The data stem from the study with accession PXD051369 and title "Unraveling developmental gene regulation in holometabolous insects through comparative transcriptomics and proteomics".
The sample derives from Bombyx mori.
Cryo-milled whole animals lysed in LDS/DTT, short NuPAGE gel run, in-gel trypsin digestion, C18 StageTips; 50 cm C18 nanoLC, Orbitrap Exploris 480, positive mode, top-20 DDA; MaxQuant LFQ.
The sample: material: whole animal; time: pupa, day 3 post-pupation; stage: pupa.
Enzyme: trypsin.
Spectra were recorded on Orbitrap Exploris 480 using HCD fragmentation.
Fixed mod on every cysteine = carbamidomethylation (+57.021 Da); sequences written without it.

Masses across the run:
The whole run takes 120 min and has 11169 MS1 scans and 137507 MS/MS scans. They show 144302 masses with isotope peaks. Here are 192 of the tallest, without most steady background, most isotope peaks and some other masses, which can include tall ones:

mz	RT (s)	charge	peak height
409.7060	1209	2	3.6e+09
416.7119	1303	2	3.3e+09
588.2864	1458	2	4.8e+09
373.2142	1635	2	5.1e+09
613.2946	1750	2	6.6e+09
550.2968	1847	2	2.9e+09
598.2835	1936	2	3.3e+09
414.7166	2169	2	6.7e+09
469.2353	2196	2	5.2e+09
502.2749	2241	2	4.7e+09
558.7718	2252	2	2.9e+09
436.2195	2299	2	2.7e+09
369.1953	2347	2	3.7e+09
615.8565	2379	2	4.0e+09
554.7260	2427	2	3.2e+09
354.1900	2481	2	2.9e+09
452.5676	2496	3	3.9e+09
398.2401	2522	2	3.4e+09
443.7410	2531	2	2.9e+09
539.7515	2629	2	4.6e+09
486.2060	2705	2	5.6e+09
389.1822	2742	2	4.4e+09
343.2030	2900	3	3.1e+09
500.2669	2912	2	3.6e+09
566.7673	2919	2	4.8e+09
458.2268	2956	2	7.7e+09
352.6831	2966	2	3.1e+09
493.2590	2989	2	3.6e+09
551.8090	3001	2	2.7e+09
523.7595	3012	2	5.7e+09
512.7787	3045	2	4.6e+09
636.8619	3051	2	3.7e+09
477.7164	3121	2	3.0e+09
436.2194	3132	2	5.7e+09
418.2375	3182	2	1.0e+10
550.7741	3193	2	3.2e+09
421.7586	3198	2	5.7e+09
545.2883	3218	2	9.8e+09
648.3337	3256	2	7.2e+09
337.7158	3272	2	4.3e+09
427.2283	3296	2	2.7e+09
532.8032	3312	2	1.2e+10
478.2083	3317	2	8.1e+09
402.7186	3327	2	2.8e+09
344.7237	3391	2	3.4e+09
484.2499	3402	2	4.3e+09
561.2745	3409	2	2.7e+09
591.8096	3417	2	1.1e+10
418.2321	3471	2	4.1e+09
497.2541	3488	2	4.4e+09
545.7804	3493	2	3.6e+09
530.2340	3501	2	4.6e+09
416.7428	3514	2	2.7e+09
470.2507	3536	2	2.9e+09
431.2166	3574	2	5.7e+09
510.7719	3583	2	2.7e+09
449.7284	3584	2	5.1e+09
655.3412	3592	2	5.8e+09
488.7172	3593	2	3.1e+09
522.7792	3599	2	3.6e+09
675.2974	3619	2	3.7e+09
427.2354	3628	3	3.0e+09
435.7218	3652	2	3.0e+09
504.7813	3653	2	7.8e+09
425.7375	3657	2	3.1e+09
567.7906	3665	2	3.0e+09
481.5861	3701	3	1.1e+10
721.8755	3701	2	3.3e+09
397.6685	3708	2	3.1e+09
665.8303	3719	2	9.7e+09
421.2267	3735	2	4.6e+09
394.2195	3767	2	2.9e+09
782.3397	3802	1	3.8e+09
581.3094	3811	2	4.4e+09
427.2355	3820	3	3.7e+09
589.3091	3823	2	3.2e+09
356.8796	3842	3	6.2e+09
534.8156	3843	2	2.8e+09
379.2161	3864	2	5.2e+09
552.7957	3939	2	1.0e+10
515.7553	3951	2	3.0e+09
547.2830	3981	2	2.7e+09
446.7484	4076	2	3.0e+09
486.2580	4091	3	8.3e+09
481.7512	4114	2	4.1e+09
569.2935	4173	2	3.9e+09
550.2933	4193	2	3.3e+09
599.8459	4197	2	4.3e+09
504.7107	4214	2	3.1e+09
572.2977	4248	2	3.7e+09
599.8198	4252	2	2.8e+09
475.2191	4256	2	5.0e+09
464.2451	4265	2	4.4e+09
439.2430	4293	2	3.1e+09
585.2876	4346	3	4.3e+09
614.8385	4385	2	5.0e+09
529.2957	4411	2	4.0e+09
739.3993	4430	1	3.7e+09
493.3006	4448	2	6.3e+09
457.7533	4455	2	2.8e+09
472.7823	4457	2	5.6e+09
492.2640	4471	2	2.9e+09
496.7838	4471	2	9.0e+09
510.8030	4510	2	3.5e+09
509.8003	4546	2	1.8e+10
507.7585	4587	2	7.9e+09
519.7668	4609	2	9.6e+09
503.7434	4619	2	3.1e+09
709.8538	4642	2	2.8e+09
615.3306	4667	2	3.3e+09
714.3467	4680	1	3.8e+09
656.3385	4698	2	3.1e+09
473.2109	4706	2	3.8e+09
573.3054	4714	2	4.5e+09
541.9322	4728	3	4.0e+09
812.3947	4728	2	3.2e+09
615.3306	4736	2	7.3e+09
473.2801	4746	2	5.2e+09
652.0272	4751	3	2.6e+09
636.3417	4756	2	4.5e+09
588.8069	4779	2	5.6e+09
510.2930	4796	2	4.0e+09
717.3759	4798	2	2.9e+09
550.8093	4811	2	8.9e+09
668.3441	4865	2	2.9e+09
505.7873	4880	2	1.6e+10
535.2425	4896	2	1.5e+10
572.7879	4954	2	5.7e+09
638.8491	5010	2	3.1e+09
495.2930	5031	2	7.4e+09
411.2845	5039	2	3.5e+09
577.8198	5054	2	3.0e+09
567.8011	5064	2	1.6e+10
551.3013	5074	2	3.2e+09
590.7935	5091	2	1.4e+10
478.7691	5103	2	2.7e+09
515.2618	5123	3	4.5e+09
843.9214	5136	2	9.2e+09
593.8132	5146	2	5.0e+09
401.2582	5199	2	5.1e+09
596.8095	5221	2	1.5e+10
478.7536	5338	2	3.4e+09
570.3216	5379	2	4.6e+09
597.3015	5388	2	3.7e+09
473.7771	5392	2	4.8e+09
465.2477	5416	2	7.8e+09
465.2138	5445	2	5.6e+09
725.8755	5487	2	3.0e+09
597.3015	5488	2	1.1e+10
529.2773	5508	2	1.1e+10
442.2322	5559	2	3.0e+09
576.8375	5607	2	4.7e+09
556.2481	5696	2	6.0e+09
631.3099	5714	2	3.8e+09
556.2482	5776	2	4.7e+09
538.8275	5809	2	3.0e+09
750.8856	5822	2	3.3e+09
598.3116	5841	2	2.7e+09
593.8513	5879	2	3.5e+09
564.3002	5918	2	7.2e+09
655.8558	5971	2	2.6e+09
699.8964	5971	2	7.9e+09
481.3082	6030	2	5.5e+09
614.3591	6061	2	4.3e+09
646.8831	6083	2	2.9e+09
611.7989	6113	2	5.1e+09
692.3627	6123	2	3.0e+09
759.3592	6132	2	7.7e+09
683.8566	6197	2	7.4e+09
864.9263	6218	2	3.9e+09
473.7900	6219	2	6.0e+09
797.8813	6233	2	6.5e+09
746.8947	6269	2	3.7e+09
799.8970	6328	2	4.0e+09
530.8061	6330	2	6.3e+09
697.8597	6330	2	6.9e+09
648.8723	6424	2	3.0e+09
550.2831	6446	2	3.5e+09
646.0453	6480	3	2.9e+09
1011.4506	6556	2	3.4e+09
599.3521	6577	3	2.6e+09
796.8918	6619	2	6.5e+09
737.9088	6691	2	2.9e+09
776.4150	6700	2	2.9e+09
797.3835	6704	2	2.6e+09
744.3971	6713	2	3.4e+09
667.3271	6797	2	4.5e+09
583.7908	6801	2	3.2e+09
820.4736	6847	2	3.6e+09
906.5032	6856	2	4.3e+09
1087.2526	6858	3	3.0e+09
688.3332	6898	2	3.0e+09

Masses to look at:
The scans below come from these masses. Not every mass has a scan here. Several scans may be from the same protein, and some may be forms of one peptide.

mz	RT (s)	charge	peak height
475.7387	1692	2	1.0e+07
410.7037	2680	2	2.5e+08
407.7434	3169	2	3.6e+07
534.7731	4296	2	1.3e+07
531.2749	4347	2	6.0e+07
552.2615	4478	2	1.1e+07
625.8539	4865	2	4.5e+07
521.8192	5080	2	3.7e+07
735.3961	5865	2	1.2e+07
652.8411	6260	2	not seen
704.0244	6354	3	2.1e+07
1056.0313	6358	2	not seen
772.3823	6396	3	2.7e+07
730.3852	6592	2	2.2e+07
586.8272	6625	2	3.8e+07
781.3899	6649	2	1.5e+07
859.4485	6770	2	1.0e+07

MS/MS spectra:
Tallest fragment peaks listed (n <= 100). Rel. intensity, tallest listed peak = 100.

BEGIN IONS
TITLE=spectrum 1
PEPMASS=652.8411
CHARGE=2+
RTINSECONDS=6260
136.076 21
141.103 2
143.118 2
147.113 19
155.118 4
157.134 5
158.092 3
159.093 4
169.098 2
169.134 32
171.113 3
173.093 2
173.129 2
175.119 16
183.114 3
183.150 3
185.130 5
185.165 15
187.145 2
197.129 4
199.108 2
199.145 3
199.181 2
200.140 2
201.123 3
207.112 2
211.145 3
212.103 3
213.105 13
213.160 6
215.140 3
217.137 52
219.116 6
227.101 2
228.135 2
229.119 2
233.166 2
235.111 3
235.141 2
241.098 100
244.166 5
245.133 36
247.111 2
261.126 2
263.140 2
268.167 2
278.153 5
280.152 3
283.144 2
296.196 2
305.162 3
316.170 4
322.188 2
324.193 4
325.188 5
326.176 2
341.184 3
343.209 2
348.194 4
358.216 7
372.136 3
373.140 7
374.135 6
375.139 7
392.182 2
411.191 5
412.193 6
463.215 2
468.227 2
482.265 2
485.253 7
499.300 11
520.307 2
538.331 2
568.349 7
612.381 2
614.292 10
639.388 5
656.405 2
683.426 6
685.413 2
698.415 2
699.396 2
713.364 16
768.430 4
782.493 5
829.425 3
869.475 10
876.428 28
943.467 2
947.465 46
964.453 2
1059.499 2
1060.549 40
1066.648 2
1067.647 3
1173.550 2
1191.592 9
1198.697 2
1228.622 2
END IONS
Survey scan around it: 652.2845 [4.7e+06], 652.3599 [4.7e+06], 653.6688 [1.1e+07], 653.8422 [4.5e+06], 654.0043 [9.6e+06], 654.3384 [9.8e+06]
Ions assigned: y1+ +R 175.119; y2+ +F 322.188; y3+ +Y 485.253; y4+ +E 614.292; y5+ +V 713.364; y6+ +Y 876.428; y7+ +A 947.465; y8+ +I 1060.549; y9+ +M 1191.592; b2+ +IM 245.133; b3+ +I 358.216; y1-NH3+ 158.092; y2-NH3+ 305.162; y3-NH3+ 468.227; a2+ 217.137; internal IA-CO 157.134; internal IA 185.130; internal VE-CO 201.123; internal VE 229.119; internal YV 263.140; internal MIA 316.170; internal IAY 348.194; internal YVE 392.182; imm(Y) 136.076
First choice: IMIAYVEYFR - high, 99%

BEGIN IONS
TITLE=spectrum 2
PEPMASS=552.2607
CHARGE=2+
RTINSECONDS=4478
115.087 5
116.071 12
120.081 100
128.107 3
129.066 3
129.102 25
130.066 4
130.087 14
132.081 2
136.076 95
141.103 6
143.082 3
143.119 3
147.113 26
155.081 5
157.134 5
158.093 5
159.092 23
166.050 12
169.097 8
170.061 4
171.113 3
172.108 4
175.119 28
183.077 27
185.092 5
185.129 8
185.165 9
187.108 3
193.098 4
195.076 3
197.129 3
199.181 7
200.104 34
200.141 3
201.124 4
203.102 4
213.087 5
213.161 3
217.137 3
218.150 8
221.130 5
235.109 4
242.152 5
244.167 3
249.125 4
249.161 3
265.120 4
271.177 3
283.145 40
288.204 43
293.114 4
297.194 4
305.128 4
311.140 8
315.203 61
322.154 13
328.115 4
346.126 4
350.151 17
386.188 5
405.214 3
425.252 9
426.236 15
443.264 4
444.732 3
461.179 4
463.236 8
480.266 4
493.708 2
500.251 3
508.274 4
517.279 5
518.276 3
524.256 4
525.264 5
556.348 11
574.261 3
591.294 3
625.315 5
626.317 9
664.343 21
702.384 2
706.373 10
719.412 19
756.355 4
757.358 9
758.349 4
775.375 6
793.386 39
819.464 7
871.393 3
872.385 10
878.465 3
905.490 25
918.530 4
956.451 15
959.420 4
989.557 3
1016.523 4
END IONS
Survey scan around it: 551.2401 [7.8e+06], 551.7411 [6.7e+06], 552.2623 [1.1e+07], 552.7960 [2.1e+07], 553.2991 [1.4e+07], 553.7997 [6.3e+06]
Ions assigned: y1+ +R 175.119; y2+ +I 288.204; y4+ +ND 517.279; y5+ +F 664.343; y6+ +E 793.386; y7+ +Y 956.451; b2+ +FY 311.140; y1-NH3+ 158.093; y2-NH3+ 271.177; y4-NH3+ 500.251; y6-H2O+ 775.375; a2+ 283.145; imm(F) 120.081; imm(Y) 136.076
First choice: FYEFNDIR - high, 99%
Probable co-eluting peptide: AQWYLQPAK/2 at m/z 552.80, with y1+ 147.113; b2+ 200.104; y2+ 218.150; y3+ 315.203; y4+ 443.264; y5+ 556.348; y6+ 719.412; y7+ 905.490

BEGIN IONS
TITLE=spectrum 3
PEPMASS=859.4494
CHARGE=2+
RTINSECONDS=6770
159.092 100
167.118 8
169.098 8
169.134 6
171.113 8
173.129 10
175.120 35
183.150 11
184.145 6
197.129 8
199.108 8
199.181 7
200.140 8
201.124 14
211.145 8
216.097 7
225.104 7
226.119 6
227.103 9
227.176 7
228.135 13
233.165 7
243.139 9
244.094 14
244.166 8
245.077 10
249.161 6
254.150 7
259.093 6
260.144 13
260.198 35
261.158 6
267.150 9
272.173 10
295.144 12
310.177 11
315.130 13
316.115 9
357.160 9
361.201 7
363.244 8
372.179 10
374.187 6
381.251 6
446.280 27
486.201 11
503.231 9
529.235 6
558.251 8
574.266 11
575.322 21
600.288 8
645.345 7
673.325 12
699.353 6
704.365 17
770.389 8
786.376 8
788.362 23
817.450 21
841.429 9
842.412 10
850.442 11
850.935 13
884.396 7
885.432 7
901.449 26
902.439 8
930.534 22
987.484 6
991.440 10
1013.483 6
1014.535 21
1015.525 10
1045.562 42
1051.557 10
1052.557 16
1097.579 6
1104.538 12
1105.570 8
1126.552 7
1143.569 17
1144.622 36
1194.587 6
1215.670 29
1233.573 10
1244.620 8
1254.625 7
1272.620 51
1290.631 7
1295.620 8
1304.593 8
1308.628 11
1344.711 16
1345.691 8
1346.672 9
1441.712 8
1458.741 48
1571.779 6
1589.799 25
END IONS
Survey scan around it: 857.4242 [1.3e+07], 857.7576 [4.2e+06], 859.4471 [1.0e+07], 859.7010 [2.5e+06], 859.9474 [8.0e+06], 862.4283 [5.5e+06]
Ions assigned: y2+ +LK 260.198; y3+ +W 446.280; y4+ +E 575.322; y5+ +E 704.365; y6+ +L 817.450; y7+ +I 930.534; y8+ +D 1045.562; y9+ +V 1144.622; y10+ +A 1215.670; y11+ +E 1344.711; y12+ +N 1458.741; y13+ +M 1589.799; b2+ +KM 260.144; b3+ +N 374.187; b4+ +E 503.231; b5+ +A 574.266; b7+ +VD 788.362; b8+ +I 901.449; b9+ +L 1014.535; b10+ +E 1143.569; b11+ +E 1272.620; b13+ +WL 1571.779; b3-NH3+ 357.160; b4-NH3+ 486.201; b10-NH3+ 1126.552; a11+ 1244.620; precursor-H2O++ 850.442; precursor-NH3++ 850.935; internal AV 171.113; internal IL-CO 199.181; internal NE-CO 216.097; internal IL 227.176; internal NE 244.094; internal EE 259.093; internal NEA 315.130; internal LEE 372.179; imm(W) 159.092
First choice: KMNEAVDILEEWLK - high, 99%

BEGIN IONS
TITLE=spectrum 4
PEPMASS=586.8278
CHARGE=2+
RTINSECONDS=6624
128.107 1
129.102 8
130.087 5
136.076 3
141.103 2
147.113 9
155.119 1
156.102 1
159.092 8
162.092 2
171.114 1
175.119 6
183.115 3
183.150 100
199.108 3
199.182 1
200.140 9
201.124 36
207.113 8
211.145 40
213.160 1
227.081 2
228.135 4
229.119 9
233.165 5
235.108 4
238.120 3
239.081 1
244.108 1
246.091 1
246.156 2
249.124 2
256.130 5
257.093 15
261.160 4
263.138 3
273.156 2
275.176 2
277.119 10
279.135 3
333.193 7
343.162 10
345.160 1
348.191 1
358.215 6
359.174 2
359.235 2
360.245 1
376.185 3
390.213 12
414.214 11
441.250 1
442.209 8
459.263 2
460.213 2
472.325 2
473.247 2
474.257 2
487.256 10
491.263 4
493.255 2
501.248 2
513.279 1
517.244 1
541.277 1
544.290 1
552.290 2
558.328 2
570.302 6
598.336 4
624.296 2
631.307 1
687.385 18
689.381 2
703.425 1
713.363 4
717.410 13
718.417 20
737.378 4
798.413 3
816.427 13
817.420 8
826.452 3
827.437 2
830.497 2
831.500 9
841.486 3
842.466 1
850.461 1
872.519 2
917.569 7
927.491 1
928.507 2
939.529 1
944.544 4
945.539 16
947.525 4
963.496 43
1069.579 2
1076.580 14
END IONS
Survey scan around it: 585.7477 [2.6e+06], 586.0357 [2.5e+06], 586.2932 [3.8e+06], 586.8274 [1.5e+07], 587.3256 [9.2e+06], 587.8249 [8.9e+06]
Ions assigned: y1+ +R 175.119; y2+ +A 246.156; y4+ +II 472.325; y6+ +MN 717.410; y7+ +I 830.497; y8+ +N 944.544; b2+ +DI 229.119; b3+ +N 343.162; b8+ 927.491; a2+ 201.124
First choice: DINIMNIIAR - fairly high, 90%

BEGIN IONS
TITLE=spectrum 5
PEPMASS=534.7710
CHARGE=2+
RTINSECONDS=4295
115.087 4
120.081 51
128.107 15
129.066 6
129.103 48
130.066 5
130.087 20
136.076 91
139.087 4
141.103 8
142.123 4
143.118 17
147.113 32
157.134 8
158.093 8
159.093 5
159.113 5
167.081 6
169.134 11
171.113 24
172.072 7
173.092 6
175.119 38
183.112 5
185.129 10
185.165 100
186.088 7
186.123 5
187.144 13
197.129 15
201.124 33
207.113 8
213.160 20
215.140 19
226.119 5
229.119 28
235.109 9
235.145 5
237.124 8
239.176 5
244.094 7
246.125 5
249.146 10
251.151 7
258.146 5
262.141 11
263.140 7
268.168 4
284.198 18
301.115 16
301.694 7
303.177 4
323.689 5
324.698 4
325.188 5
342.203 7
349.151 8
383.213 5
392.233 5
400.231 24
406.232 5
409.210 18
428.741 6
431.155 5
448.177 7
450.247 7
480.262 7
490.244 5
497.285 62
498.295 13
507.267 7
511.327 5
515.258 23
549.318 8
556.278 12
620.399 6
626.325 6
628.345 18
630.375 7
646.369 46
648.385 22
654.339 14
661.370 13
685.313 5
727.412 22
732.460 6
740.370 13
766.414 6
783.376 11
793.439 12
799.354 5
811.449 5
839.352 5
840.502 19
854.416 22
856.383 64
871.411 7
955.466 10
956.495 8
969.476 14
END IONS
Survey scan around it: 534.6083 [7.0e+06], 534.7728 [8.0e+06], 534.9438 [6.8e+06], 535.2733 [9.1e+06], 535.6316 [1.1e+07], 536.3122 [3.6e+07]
Ions assigned: y1+ +K 147.113; y2+ +D 262.141; y3+ +F 409.210; y4+ +F 556.278; y7+ +GNE 856.383; y8+ +I 969.476; b2+ +VI 213.160; y1-H2O+ 129.103; y1-NH3+ 130.087; y7-NH3+ 839.352; a2+ 185.165; internal GNE 301.115; imm(F) 120.081
First choice: VIGNEFFDK - high, 99%
Probable co-eluting peptide: VALVYGQMNEPPGAR/3 at m/z 534.61, with b2+ 171.113; y1+ 175.119; b3+ 284.198; y3+ 303.177; y4+ 400.231; y5+ 497.285; y6+ 626.325; y7+ 740.370; y8+ 871.411

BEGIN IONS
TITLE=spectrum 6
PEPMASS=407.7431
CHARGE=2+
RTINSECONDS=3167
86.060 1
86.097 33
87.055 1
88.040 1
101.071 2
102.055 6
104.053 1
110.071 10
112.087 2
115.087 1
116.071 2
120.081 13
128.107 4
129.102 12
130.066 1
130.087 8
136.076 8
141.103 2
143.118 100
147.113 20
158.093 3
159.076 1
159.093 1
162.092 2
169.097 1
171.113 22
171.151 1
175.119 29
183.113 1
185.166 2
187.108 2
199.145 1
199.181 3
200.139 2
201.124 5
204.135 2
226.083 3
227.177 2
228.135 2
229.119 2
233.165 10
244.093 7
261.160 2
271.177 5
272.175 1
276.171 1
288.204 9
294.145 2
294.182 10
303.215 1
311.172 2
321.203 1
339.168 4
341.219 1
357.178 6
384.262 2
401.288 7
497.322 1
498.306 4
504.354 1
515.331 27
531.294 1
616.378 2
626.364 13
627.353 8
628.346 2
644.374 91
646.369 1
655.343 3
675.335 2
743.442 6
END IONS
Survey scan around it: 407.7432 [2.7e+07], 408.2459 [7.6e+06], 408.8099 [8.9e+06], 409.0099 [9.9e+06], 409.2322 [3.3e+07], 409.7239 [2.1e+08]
Ions assigned: y1+ +R 175.119; y2+ +L 288.204; y3+ +L 401.288; y4+ +N 515.331; y5+ +E 644.374; y6+ +V 743.442; b2+ +AV 171.113; y1-NH3+ 158.093; y2-NH3+ 271.177; y3-NH3+ 384.262; y4-H2O+ 497.322; y4-NH3+ 498.306; y5-H2O+ 626.364; y5-NH3+ 627.353; a2+ 143.118; internal LL-CO 199.181; internal NL-CO 200.139; internal VE-CO 201.124; internal EN-H2O 226.083; internal LL 227.177; internal NL 228.135; internal VE 229.119; internal EN 244.093; internal ENL-H2O 339.168; internal NLL 341.219; internal ENL 357.178; imm(L/I) 86.097; imm(N) 87.055; imm(E) 102.055; imm(R-NH3) 112.087
First choice: AVENLLR - fairly high, 95%

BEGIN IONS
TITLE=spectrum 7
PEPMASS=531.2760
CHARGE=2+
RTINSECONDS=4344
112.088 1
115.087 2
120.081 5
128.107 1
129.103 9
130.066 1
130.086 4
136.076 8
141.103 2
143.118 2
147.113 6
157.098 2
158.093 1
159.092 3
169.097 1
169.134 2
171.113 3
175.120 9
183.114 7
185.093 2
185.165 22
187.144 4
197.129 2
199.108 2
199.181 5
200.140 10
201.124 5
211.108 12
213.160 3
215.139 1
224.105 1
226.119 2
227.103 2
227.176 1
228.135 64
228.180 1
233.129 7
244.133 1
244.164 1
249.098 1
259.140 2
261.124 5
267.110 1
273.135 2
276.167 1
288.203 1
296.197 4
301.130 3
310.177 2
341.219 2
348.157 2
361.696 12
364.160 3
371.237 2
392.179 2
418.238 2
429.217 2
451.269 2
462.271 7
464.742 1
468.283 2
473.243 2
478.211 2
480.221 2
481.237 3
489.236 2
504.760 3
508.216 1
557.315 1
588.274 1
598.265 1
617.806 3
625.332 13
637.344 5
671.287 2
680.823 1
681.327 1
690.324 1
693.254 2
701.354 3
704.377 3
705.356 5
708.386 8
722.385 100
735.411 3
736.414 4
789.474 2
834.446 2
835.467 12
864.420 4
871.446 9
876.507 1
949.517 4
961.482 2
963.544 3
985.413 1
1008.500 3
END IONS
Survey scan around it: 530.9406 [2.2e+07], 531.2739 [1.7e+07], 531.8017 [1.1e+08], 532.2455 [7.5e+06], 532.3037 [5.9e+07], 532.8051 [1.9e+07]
Ions assigned: y1+ +K 147.113; y2+ +Y 310.177; y3+ +Y 473.243; y4+ +D 588.274; y5+ +L 701.354; y6+ +Y 864.420; y7+ +P 961.482; y7++ 481.237; b2+ +VP 197.129; y1-H2O+ 129.103; y1-NH3+ 130.086; a2+ 169.134; imm(Y) 136.076
First choice: VPYLDYYK with an M+1 precursor - fairly high, 90%

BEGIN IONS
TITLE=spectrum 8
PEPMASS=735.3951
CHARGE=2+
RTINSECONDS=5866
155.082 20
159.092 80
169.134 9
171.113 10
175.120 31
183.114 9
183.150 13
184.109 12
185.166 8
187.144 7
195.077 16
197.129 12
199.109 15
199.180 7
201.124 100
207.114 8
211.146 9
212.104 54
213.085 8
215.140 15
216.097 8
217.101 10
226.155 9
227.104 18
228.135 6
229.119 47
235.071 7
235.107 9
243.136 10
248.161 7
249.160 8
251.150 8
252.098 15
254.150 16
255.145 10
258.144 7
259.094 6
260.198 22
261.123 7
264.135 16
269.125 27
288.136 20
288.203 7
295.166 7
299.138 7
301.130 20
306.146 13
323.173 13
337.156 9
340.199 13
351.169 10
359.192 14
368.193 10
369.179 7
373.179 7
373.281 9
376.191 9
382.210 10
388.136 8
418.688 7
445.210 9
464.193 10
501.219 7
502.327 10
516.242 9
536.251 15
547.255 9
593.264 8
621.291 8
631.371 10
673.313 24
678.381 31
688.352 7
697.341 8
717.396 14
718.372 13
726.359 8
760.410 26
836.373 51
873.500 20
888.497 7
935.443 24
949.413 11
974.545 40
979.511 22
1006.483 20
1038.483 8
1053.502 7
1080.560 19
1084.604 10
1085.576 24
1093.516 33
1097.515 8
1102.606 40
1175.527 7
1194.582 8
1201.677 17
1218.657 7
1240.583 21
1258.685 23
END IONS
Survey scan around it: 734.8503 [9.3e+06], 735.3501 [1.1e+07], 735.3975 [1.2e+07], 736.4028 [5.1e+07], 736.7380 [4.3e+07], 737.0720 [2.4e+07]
Ions assigned: y2+ +LK 260.198; y3+ +L 373.281; y4+ +E 502.327; y5+ +E 631.371; y6+ +E 760.410; y7+ +I 873.500; y8+ +T 974.545; y9+ +Q 1102.606; y10+ +V 1201.677; y11+ +G 1258.685; y12++ +P 678.381; b2+ +NP 212.104; b3+ +G 269.125; b4+ +V 368.193; b10+ 1097.515; y9-H2O+ 1084.604; y9-NH3+ 1085.576; b2-NH3+ 195.077; b3-NH3+ 252.098; b4-NH3+ 351.169; a2+ 184.109; a4+ 340.199; internal PGV 254.150; internal PGVQ 382.210; internal EEE 388.136; internal IEEE 501.219
First choice: NPGVQTIEEELLK - high, 99%

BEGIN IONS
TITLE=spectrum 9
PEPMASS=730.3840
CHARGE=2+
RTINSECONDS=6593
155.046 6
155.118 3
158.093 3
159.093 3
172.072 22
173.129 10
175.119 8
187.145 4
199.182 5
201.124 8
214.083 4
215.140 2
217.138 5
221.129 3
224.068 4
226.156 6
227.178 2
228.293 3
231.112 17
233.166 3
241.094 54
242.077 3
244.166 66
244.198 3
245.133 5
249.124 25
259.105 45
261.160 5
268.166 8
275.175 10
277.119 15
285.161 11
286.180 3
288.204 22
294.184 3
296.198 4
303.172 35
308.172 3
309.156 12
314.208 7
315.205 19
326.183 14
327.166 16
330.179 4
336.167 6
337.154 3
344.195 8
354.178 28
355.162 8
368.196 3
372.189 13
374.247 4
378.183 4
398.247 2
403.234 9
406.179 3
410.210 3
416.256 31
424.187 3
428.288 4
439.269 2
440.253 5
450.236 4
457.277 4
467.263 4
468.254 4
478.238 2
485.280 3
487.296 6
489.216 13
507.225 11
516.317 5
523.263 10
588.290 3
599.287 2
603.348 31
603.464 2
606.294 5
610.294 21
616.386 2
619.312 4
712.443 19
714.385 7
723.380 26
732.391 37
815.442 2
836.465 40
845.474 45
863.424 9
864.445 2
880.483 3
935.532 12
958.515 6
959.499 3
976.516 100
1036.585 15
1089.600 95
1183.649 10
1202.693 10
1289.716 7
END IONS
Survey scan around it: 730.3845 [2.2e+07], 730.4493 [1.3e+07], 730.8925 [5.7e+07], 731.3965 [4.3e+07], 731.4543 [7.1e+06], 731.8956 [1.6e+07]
Ions assigned: y1+ +R 175.119; y5+ 523.263; y6+ +S 610.294; y7+ +L 723.380; y8+ +I 836.465; y9+ +V 935.532; y10+ +T 1036.585; y11+ +F 1183.649; b2+ +EF 277.119; b3+ +F 424.187; y1-NH3+ 158.093; b2-H2O+ 259.105; b3-H2O+ 406.179; b4-H2O+ 507.225; b5-H2O+ 606.294; b9-H2O+ 976.516; a2+ 249.124; internal TVI-H2O 296.198; internal TVI 314.208
First choice: EFFTVILSGYGAR - high, 99%

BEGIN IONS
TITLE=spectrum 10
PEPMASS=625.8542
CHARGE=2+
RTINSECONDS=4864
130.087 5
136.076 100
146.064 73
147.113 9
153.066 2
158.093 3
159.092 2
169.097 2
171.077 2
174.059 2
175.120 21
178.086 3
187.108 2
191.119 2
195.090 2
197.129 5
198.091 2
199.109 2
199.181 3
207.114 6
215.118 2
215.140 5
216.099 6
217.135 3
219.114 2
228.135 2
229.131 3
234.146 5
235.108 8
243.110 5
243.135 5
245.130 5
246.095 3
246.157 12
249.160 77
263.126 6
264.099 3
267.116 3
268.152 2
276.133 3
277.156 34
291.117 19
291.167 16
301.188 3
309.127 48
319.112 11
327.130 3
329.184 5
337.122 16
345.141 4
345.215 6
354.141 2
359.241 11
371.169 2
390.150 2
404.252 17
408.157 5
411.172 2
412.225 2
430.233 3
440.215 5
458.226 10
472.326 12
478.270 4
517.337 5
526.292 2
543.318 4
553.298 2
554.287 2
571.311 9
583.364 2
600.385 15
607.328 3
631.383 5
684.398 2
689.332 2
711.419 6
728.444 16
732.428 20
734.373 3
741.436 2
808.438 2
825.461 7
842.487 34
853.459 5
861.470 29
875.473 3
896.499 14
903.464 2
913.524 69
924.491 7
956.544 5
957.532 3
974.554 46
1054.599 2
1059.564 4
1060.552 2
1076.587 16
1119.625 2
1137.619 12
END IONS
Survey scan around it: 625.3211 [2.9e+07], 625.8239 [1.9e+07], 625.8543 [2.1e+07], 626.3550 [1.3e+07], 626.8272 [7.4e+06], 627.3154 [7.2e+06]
Ions assigned: y1+ +K 147.113; y2+ +S 234.146; y3+ +G 291.167; y4+ +I 404.252; y5+ +I 517.337; y6+ +N 631.383; y7+ +T 732.428; y8+ +E 861.470; y9+ +L 974.554; y10+ +Y 1137.619; b2+ +IY 277.156; b6+ 734.373; y1-NH3+ 130.087; y9-H2O+ 956.544; y9-NH3+ 957.532; a2+ 249.160; internal ETN-H2O 327.130; internal TNI 329.184; internal ETN 345.141; internal LETN 458.226; imm(Y) 136.076
First choice: IYLETNIIGSK - high, 99%

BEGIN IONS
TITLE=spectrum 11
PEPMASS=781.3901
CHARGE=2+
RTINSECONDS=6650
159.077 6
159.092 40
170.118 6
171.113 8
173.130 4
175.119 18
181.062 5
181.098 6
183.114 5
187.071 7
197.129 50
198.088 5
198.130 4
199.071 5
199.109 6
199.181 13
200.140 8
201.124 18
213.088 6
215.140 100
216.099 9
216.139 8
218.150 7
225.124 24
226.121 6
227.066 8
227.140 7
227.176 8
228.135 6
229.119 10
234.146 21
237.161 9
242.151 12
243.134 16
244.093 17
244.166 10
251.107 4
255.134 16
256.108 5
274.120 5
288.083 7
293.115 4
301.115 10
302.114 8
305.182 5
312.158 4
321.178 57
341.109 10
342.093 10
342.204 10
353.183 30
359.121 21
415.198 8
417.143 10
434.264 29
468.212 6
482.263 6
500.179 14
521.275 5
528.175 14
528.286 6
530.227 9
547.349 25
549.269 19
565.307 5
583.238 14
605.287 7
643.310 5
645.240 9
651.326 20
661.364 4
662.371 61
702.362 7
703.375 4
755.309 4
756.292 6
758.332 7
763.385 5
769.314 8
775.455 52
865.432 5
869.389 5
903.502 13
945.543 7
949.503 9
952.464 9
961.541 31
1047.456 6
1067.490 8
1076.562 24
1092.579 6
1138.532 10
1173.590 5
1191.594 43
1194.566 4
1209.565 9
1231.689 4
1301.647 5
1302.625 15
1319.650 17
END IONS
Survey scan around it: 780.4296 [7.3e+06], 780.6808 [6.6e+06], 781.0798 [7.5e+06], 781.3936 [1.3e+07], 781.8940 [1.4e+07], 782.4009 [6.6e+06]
Ions assigned: y2+ +SK 234.146; y3+ +S 321.178; y4+ +L 434.264; y5+ +L 547.349; y6+ +D 662.371; y7+ +I 775.455; y8+ +W 961.541; y9+ +D 1076.562; y10+ +D 1191.594; y11+ +Q 1319.650; b2+ +EI 243.134; y10-H2O+ 1173.590; y11-H2O+ 1301.647; y11-NH3+ 1302.625; y11-H2O++ 651.326; b2-H2O+ 225.124; b3-H2O+ 353.183; b4-H2O+ 468.212; b5-H2O+ 583.238; b6-H2O+ 769.314; a2+ 215.140; internal LS-CO 173.130; internal LS-H2O 183.114; internal LL-CO 199.181; internal LS 201.124; internal QD-CO 216.099; internal LL 227.176; internal ID 229.119; internal IQ 242.151; internal QD 244.093; internal DW-CO 274.120; internal DW 302.114; internal IDL 342.204; internal QDD 359.121; internal DWI 415.198; internal DDW 417.143; internal WIDL 528.286; internal DDWI 530.227; imm(W) 159.092
First choice: EIQDDWIDLLSSK - high, 99%

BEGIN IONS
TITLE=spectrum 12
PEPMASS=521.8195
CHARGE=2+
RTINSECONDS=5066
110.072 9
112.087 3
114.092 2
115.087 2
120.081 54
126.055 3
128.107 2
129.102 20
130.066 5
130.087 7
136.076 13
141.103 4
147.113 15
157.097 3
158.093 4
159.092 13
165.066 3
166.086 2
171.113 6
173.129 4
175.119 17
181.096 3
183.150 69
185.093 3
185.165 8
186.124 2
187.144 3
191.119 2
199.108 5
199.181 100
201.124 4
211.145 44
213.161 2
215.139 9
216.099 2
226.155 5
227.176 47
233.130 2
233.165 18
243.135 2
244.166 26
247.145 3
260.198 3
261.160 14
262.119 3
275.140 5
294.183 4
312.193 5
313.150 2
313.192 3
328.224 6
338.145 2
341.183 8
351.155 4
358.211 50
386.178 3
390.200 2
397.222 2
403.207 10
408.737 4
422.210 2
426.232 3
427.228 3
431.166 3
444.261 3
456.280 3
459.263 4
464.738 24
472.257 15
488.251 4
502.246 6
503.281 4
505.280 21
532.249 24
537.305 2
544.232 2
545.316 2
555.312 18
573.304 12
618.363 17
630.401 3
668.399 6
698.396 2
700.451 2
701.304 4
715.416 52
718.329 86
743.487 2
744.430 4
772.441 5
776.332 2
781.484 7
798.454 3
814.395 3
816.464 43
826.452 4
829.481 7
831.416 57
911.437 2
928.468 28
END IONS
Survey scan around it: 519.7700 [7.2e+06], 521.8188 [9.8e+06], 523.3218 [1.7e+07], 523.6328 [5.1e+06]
Ions assigned: y1+ +K 147.113; y2+ +P 244.166; y3+ +N 358.211; y4+ +F 505.280; y5+ +L 618.363; y6+ +P 715.416; y7+ +T 816.464; y7++ 408.737; b2+ +II 227.176; b3+ +T 328.224; y1-H2O+ 129.102; y1-NH3+ 130.087; y2-H2O+ 226.155; y3-NH3+ 341.183; y4-NH3+ 488.251; y6-NH3+ 698.396; y7-H2O+ 798.454; a2+ 199.181; internal ITP-H2O 294.183; internal ITP 312.193; internal TPLF 459.263; internal PLFN 472.257; imm(F) 120.081
First choice: IITPLFNPK - high, 99%

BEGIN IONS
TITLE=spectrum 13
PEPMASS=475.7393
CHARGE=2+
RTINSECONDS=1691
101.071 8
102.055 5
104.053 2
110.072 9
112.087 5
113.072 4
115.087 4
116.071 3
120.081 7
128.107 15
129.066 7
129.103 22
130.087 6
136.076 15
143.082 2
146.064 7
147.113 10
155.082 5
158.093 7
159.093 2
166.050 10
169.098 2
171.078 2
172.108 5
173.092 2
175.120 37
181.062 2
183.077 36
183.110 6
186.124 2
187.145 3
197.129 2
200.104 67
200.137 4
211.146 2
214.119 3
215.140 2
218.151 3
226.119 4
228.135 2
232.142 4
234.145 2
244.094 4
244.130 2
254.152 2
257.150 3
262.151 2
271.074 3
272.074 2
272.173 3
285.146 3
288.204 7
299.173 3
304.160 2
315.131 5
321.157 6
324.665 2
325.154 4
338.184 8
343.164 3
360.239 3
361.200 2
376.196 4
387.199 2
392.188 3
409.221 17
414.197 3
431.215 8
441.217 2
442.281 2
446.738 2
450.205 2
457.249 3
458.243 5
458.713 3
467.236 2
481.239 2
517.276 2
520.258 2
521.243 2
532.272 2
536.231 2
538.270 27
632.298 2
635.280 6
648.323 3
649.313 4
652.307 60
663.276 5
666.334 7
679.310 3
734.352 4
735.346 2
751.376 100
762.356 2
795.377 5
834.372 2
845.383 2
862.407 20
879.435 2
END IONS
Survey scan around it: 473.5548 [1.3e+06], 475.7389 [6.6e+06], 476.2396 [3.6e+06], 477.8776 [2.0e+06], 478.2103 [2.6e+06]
Ions assigned: y1+ +R 175.120; y2+ +Y 338.184; y3+ +A 409.221; y4+ +E 538.270; y5+ +N 652.307; y6+ +V 751.376; y6++ 376.196; y7+ +Q 879.435; b2+ +AQ 200.104; b3+ +V 299.173; y1-NH3+ 158.093; y2-NH3+ 321.157; y4-H2O+ 520.258; y4-NH3+ 521.243; y5-NH3+ 635.280; y6-NH3+ 734.352; y7-NH3+ 862.407; y7-H2O++ 431.215; b2-NH3+ 183.077; a2+ 172.108; internal VN-CO 186.124; internal VN 214.119; internal QV 228.135; internal NE 244.094; internal NEA 315.131; internal VNE-H2O 325.154; internal VNE 343.164; internal VNEA 414.197; imm(Q) 101.071; imm(E) 102.055; imm(R-NH3) 112.087; imm(Y) 136.076
First choice: AQVNEAYR - high, 99%

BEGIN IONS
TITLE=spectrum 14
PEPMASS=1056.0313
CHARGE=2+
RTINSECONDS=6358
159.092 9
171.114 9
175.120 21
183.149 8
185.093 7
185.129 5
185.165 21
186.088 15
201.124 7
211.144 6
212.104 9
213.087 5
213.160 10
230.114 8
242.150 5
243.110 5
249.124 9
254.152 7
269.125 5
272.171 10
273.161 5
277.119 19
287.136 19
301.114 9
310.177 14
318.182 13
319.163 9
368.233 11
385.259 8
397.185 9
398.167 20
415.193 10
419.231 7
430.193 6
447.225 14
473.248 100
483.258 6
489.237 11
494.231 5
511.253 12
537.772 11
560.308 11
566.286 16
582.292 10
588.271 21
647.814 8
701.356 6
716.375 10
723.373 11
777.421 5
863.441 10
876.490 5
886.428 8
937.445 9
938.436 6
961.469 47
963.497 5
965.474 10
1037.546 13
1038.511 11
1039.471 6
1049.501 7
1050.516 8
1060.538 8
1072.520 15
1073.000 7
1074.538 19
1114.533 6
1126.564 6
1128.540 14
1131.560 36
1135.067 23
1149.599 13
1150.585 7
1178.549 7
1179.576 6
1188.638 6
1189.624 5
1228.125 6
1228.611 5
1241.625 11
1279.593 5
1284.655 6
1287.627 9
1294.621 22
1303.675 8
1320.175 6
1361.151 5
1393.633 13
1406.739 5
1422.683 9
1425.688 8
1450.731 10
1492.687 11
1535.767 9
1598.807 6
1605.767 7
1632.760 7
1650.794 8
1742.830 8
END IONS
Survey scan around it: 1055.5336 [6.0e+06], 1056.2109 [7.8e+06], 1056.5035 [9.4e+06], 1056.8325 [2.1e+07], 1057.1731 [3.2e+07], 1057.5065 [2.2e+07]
Ions assigned: y2+ +YK 310.177; y3+ +Y 473.248; y4+ +D 588.271; y5+ +L 701.356; y7+ +PY 961.469; y8+ +V 1060.538; y9+ +K 1188.638; y10+ +D 1303.675; y11+ +F 1450.731; b2+ +VI 213.160; b9+ 1050.516; b10+ +V 1149.599; a2+ 185.165; internal GNE 301.114; internal PYLD 489.237
First choice: VIGNEFFDKVPYLDYYK with an M+1 precursor - high, 98%

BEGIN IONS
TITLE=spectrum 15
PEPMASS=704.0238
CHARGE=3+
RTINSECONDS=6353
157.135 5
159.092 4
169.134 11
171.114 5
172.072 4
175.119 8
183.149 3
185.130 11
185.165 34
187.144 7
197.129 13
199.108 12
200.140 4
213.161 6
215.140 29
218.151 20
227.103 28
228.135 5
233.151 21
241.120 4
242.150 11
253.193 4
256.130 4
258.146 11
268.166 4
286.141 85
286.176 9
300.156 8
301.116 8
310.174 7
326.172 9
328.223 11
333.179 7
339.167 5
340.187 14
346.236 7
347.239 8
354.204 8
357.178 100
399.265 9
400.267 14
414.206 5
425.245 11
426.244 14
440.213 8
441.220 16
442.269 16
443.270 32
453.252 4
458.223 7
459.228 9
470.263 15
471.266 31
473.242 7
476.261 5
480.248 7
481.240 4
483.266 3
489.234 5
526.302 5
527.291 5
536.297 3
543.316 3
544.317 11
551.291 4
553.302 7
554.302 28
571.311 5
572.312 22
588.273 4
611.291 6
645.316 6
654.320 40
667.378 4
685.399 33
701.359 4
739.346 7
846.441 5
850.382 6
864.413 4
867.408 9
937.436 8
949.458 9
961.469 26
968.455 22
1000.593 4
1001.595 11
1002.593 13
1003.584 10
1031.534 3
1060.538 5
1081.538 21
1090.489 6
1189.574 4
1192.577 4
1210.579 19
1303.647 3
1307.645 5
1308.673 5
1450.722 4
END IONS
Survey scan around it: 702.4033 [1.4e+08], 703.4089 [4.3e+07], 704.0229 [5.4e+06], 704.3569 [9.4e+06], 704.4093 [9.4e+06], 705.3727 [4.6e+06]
Relative to scan 5, this peptide measures about 1041.52 Da heavier. The peaks in common include that scan's b2+. Moved by the same mass: that scan's y2+ to 1303.647 (y10+ here), y3+ to 1450.722 (y11+ here).
Ions assigned: y2+ +YK 310.174; y3+ +Y 473.242; y4+ +D 588.273; y5+ +L 701.359; y6+ +Y 864.413; y7+ +P 961.469; y7++ 481.240; y8+ +V 1060.538; y10+ +DK 1303.647; y11+ +F 1450.722; y15++ 949.458; b2+ +VI 213.161; a2+ 185.165
First choice: VIGNEFFDKVPYLDYYK - fairly high, 90%

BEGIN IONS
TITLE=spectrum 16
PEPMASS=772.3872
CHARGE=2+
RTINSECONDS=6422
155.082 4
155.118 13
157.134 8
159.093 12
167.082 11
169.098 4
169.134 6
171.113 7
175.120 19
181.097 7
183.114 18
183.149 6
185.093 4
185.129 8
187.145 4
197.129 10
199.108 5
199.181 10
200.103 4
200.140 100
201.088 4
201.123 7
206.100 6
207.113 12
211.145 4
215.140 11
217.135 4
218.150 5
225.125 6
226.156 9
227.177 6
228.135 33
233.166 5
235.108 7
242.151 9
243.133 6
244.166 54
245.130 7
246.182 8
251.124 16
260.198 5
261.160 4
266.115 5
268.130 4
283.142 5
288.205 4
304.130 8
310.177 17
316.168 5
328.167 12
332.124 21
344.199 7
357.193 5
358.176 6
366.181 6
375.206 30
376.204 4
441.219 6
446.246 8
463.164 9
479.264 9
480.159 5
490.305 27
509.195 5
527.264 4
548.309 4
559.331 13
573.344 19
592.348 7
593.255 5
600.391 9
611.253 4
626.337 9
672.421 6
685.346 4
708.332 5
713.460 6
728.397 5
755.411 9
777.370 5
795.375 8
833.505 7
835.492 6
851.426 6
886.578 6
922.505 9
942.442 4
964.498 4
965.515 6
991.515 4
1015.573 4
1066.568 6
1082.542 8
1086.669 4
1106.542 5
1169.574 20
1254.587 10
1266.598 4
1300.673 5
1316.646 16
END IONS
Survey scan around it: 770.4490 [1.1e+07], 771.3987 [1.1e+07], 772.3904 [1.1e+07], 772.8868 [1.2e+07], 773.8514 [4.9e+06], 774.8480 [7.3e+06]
Ions assigned: y2+ +PK 244.166; y4+ +AM 446.246; y5+ +L 559.331; y6+ +I 672.421; y8+ +SY 922.505; y9+ +C 1082.542; y11+ +FS 1316.646; b2+ +NL 228.135; b3+ +F 375.206; b10+ 1169.574; y2-H2O+ 226.156; b3-H2O+ 357.193; b3-NH3+ 358.176; a2+ 200.140
First choice: NLFSCSYILAMPK - high, 99%

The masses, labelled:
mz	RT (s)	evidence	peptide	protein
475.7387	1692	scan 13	AQVNEAYR	CRAL-TRIO domain-containing protein (A0A8R2C8K3)
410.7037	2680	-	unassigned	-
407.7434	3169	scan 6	AVENLLR	CRAL-TRIO domain-containing protein (A0A8R2C8K3)
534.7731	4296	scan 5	VIGNEFFDK	CRAL-TRIO domain-containing protein (A0A8R2C8K3)
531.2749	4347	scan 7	VPYLDYYK with an M+1 precursor	CRAL-TRIO domain-containing protein (A0A8R2C8K3)
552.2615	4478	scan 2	FYEFNDIR	CRAL-TRIO domain-containing protein (A0A8R2C8K3)
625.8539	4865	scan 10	IYLETNIIGSK	CRAL-TRIO domain-containing protein (A0A8R2C8K3)
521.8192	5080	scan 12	IITPLFNPK	CRAL-TRIO domain-containing protein (A0A8R2C8K3)
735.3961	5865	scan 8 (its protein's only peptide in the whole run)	NPGVQTIEEELLK	Pseudouridylate synthase 1 homolog (A0A8R2HMK4) (rests on one peptide)
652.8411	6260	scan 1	IMIAYVEYFR	CRAL-TRIO domain-containing protein (A0A8R2C8K3)
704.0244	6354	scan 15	VIGNEFFDKVPYLDYYK	CRAL-TRIO domain-containing protein (A0A8R2C8K3)
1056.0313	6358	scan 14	VIGNEFFDKVPYLDYYK with an M+1 precursor	CRAL-TRIO domain-containing protein (A0A8R2C8K3)
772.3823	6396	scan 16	NLFSCSYILAMPK	CRAL-TRIO domain-containing protein (A0A8R2C8K3)
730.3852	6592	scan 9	EFFTVILSGYGAR	CRAL-TRIO domain-containing protein (A0A8R2C8K3)
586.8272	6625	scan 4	DINIMNIIAR	CRAL-TRIO domain-containing protein (A0A8R2C8K3)
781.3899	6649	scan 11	EIQDDWIDLLSSK	CRAL-TRIO domain-containing protein (A0A8R2C8K3)
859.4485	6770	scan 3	KMNEAVDILEEWLK	CRAL-TRIO domain-containing protein (A0A8R2C8K3)

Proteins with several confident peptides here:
- Scans 1, 2, 3, 4, 5, 6, 7, 9, 10, 11, 12, 13, 14, 15 and 16: 14 peptides of CRAL-TRIO domain-containing protein (A0A8R2C8K3). These scans cover residues 30-43, 56-66, 89-96, 101-113, 126-152, 168-177, 185-197, 209-224, 260-272 and 284-291 of its 312 residues.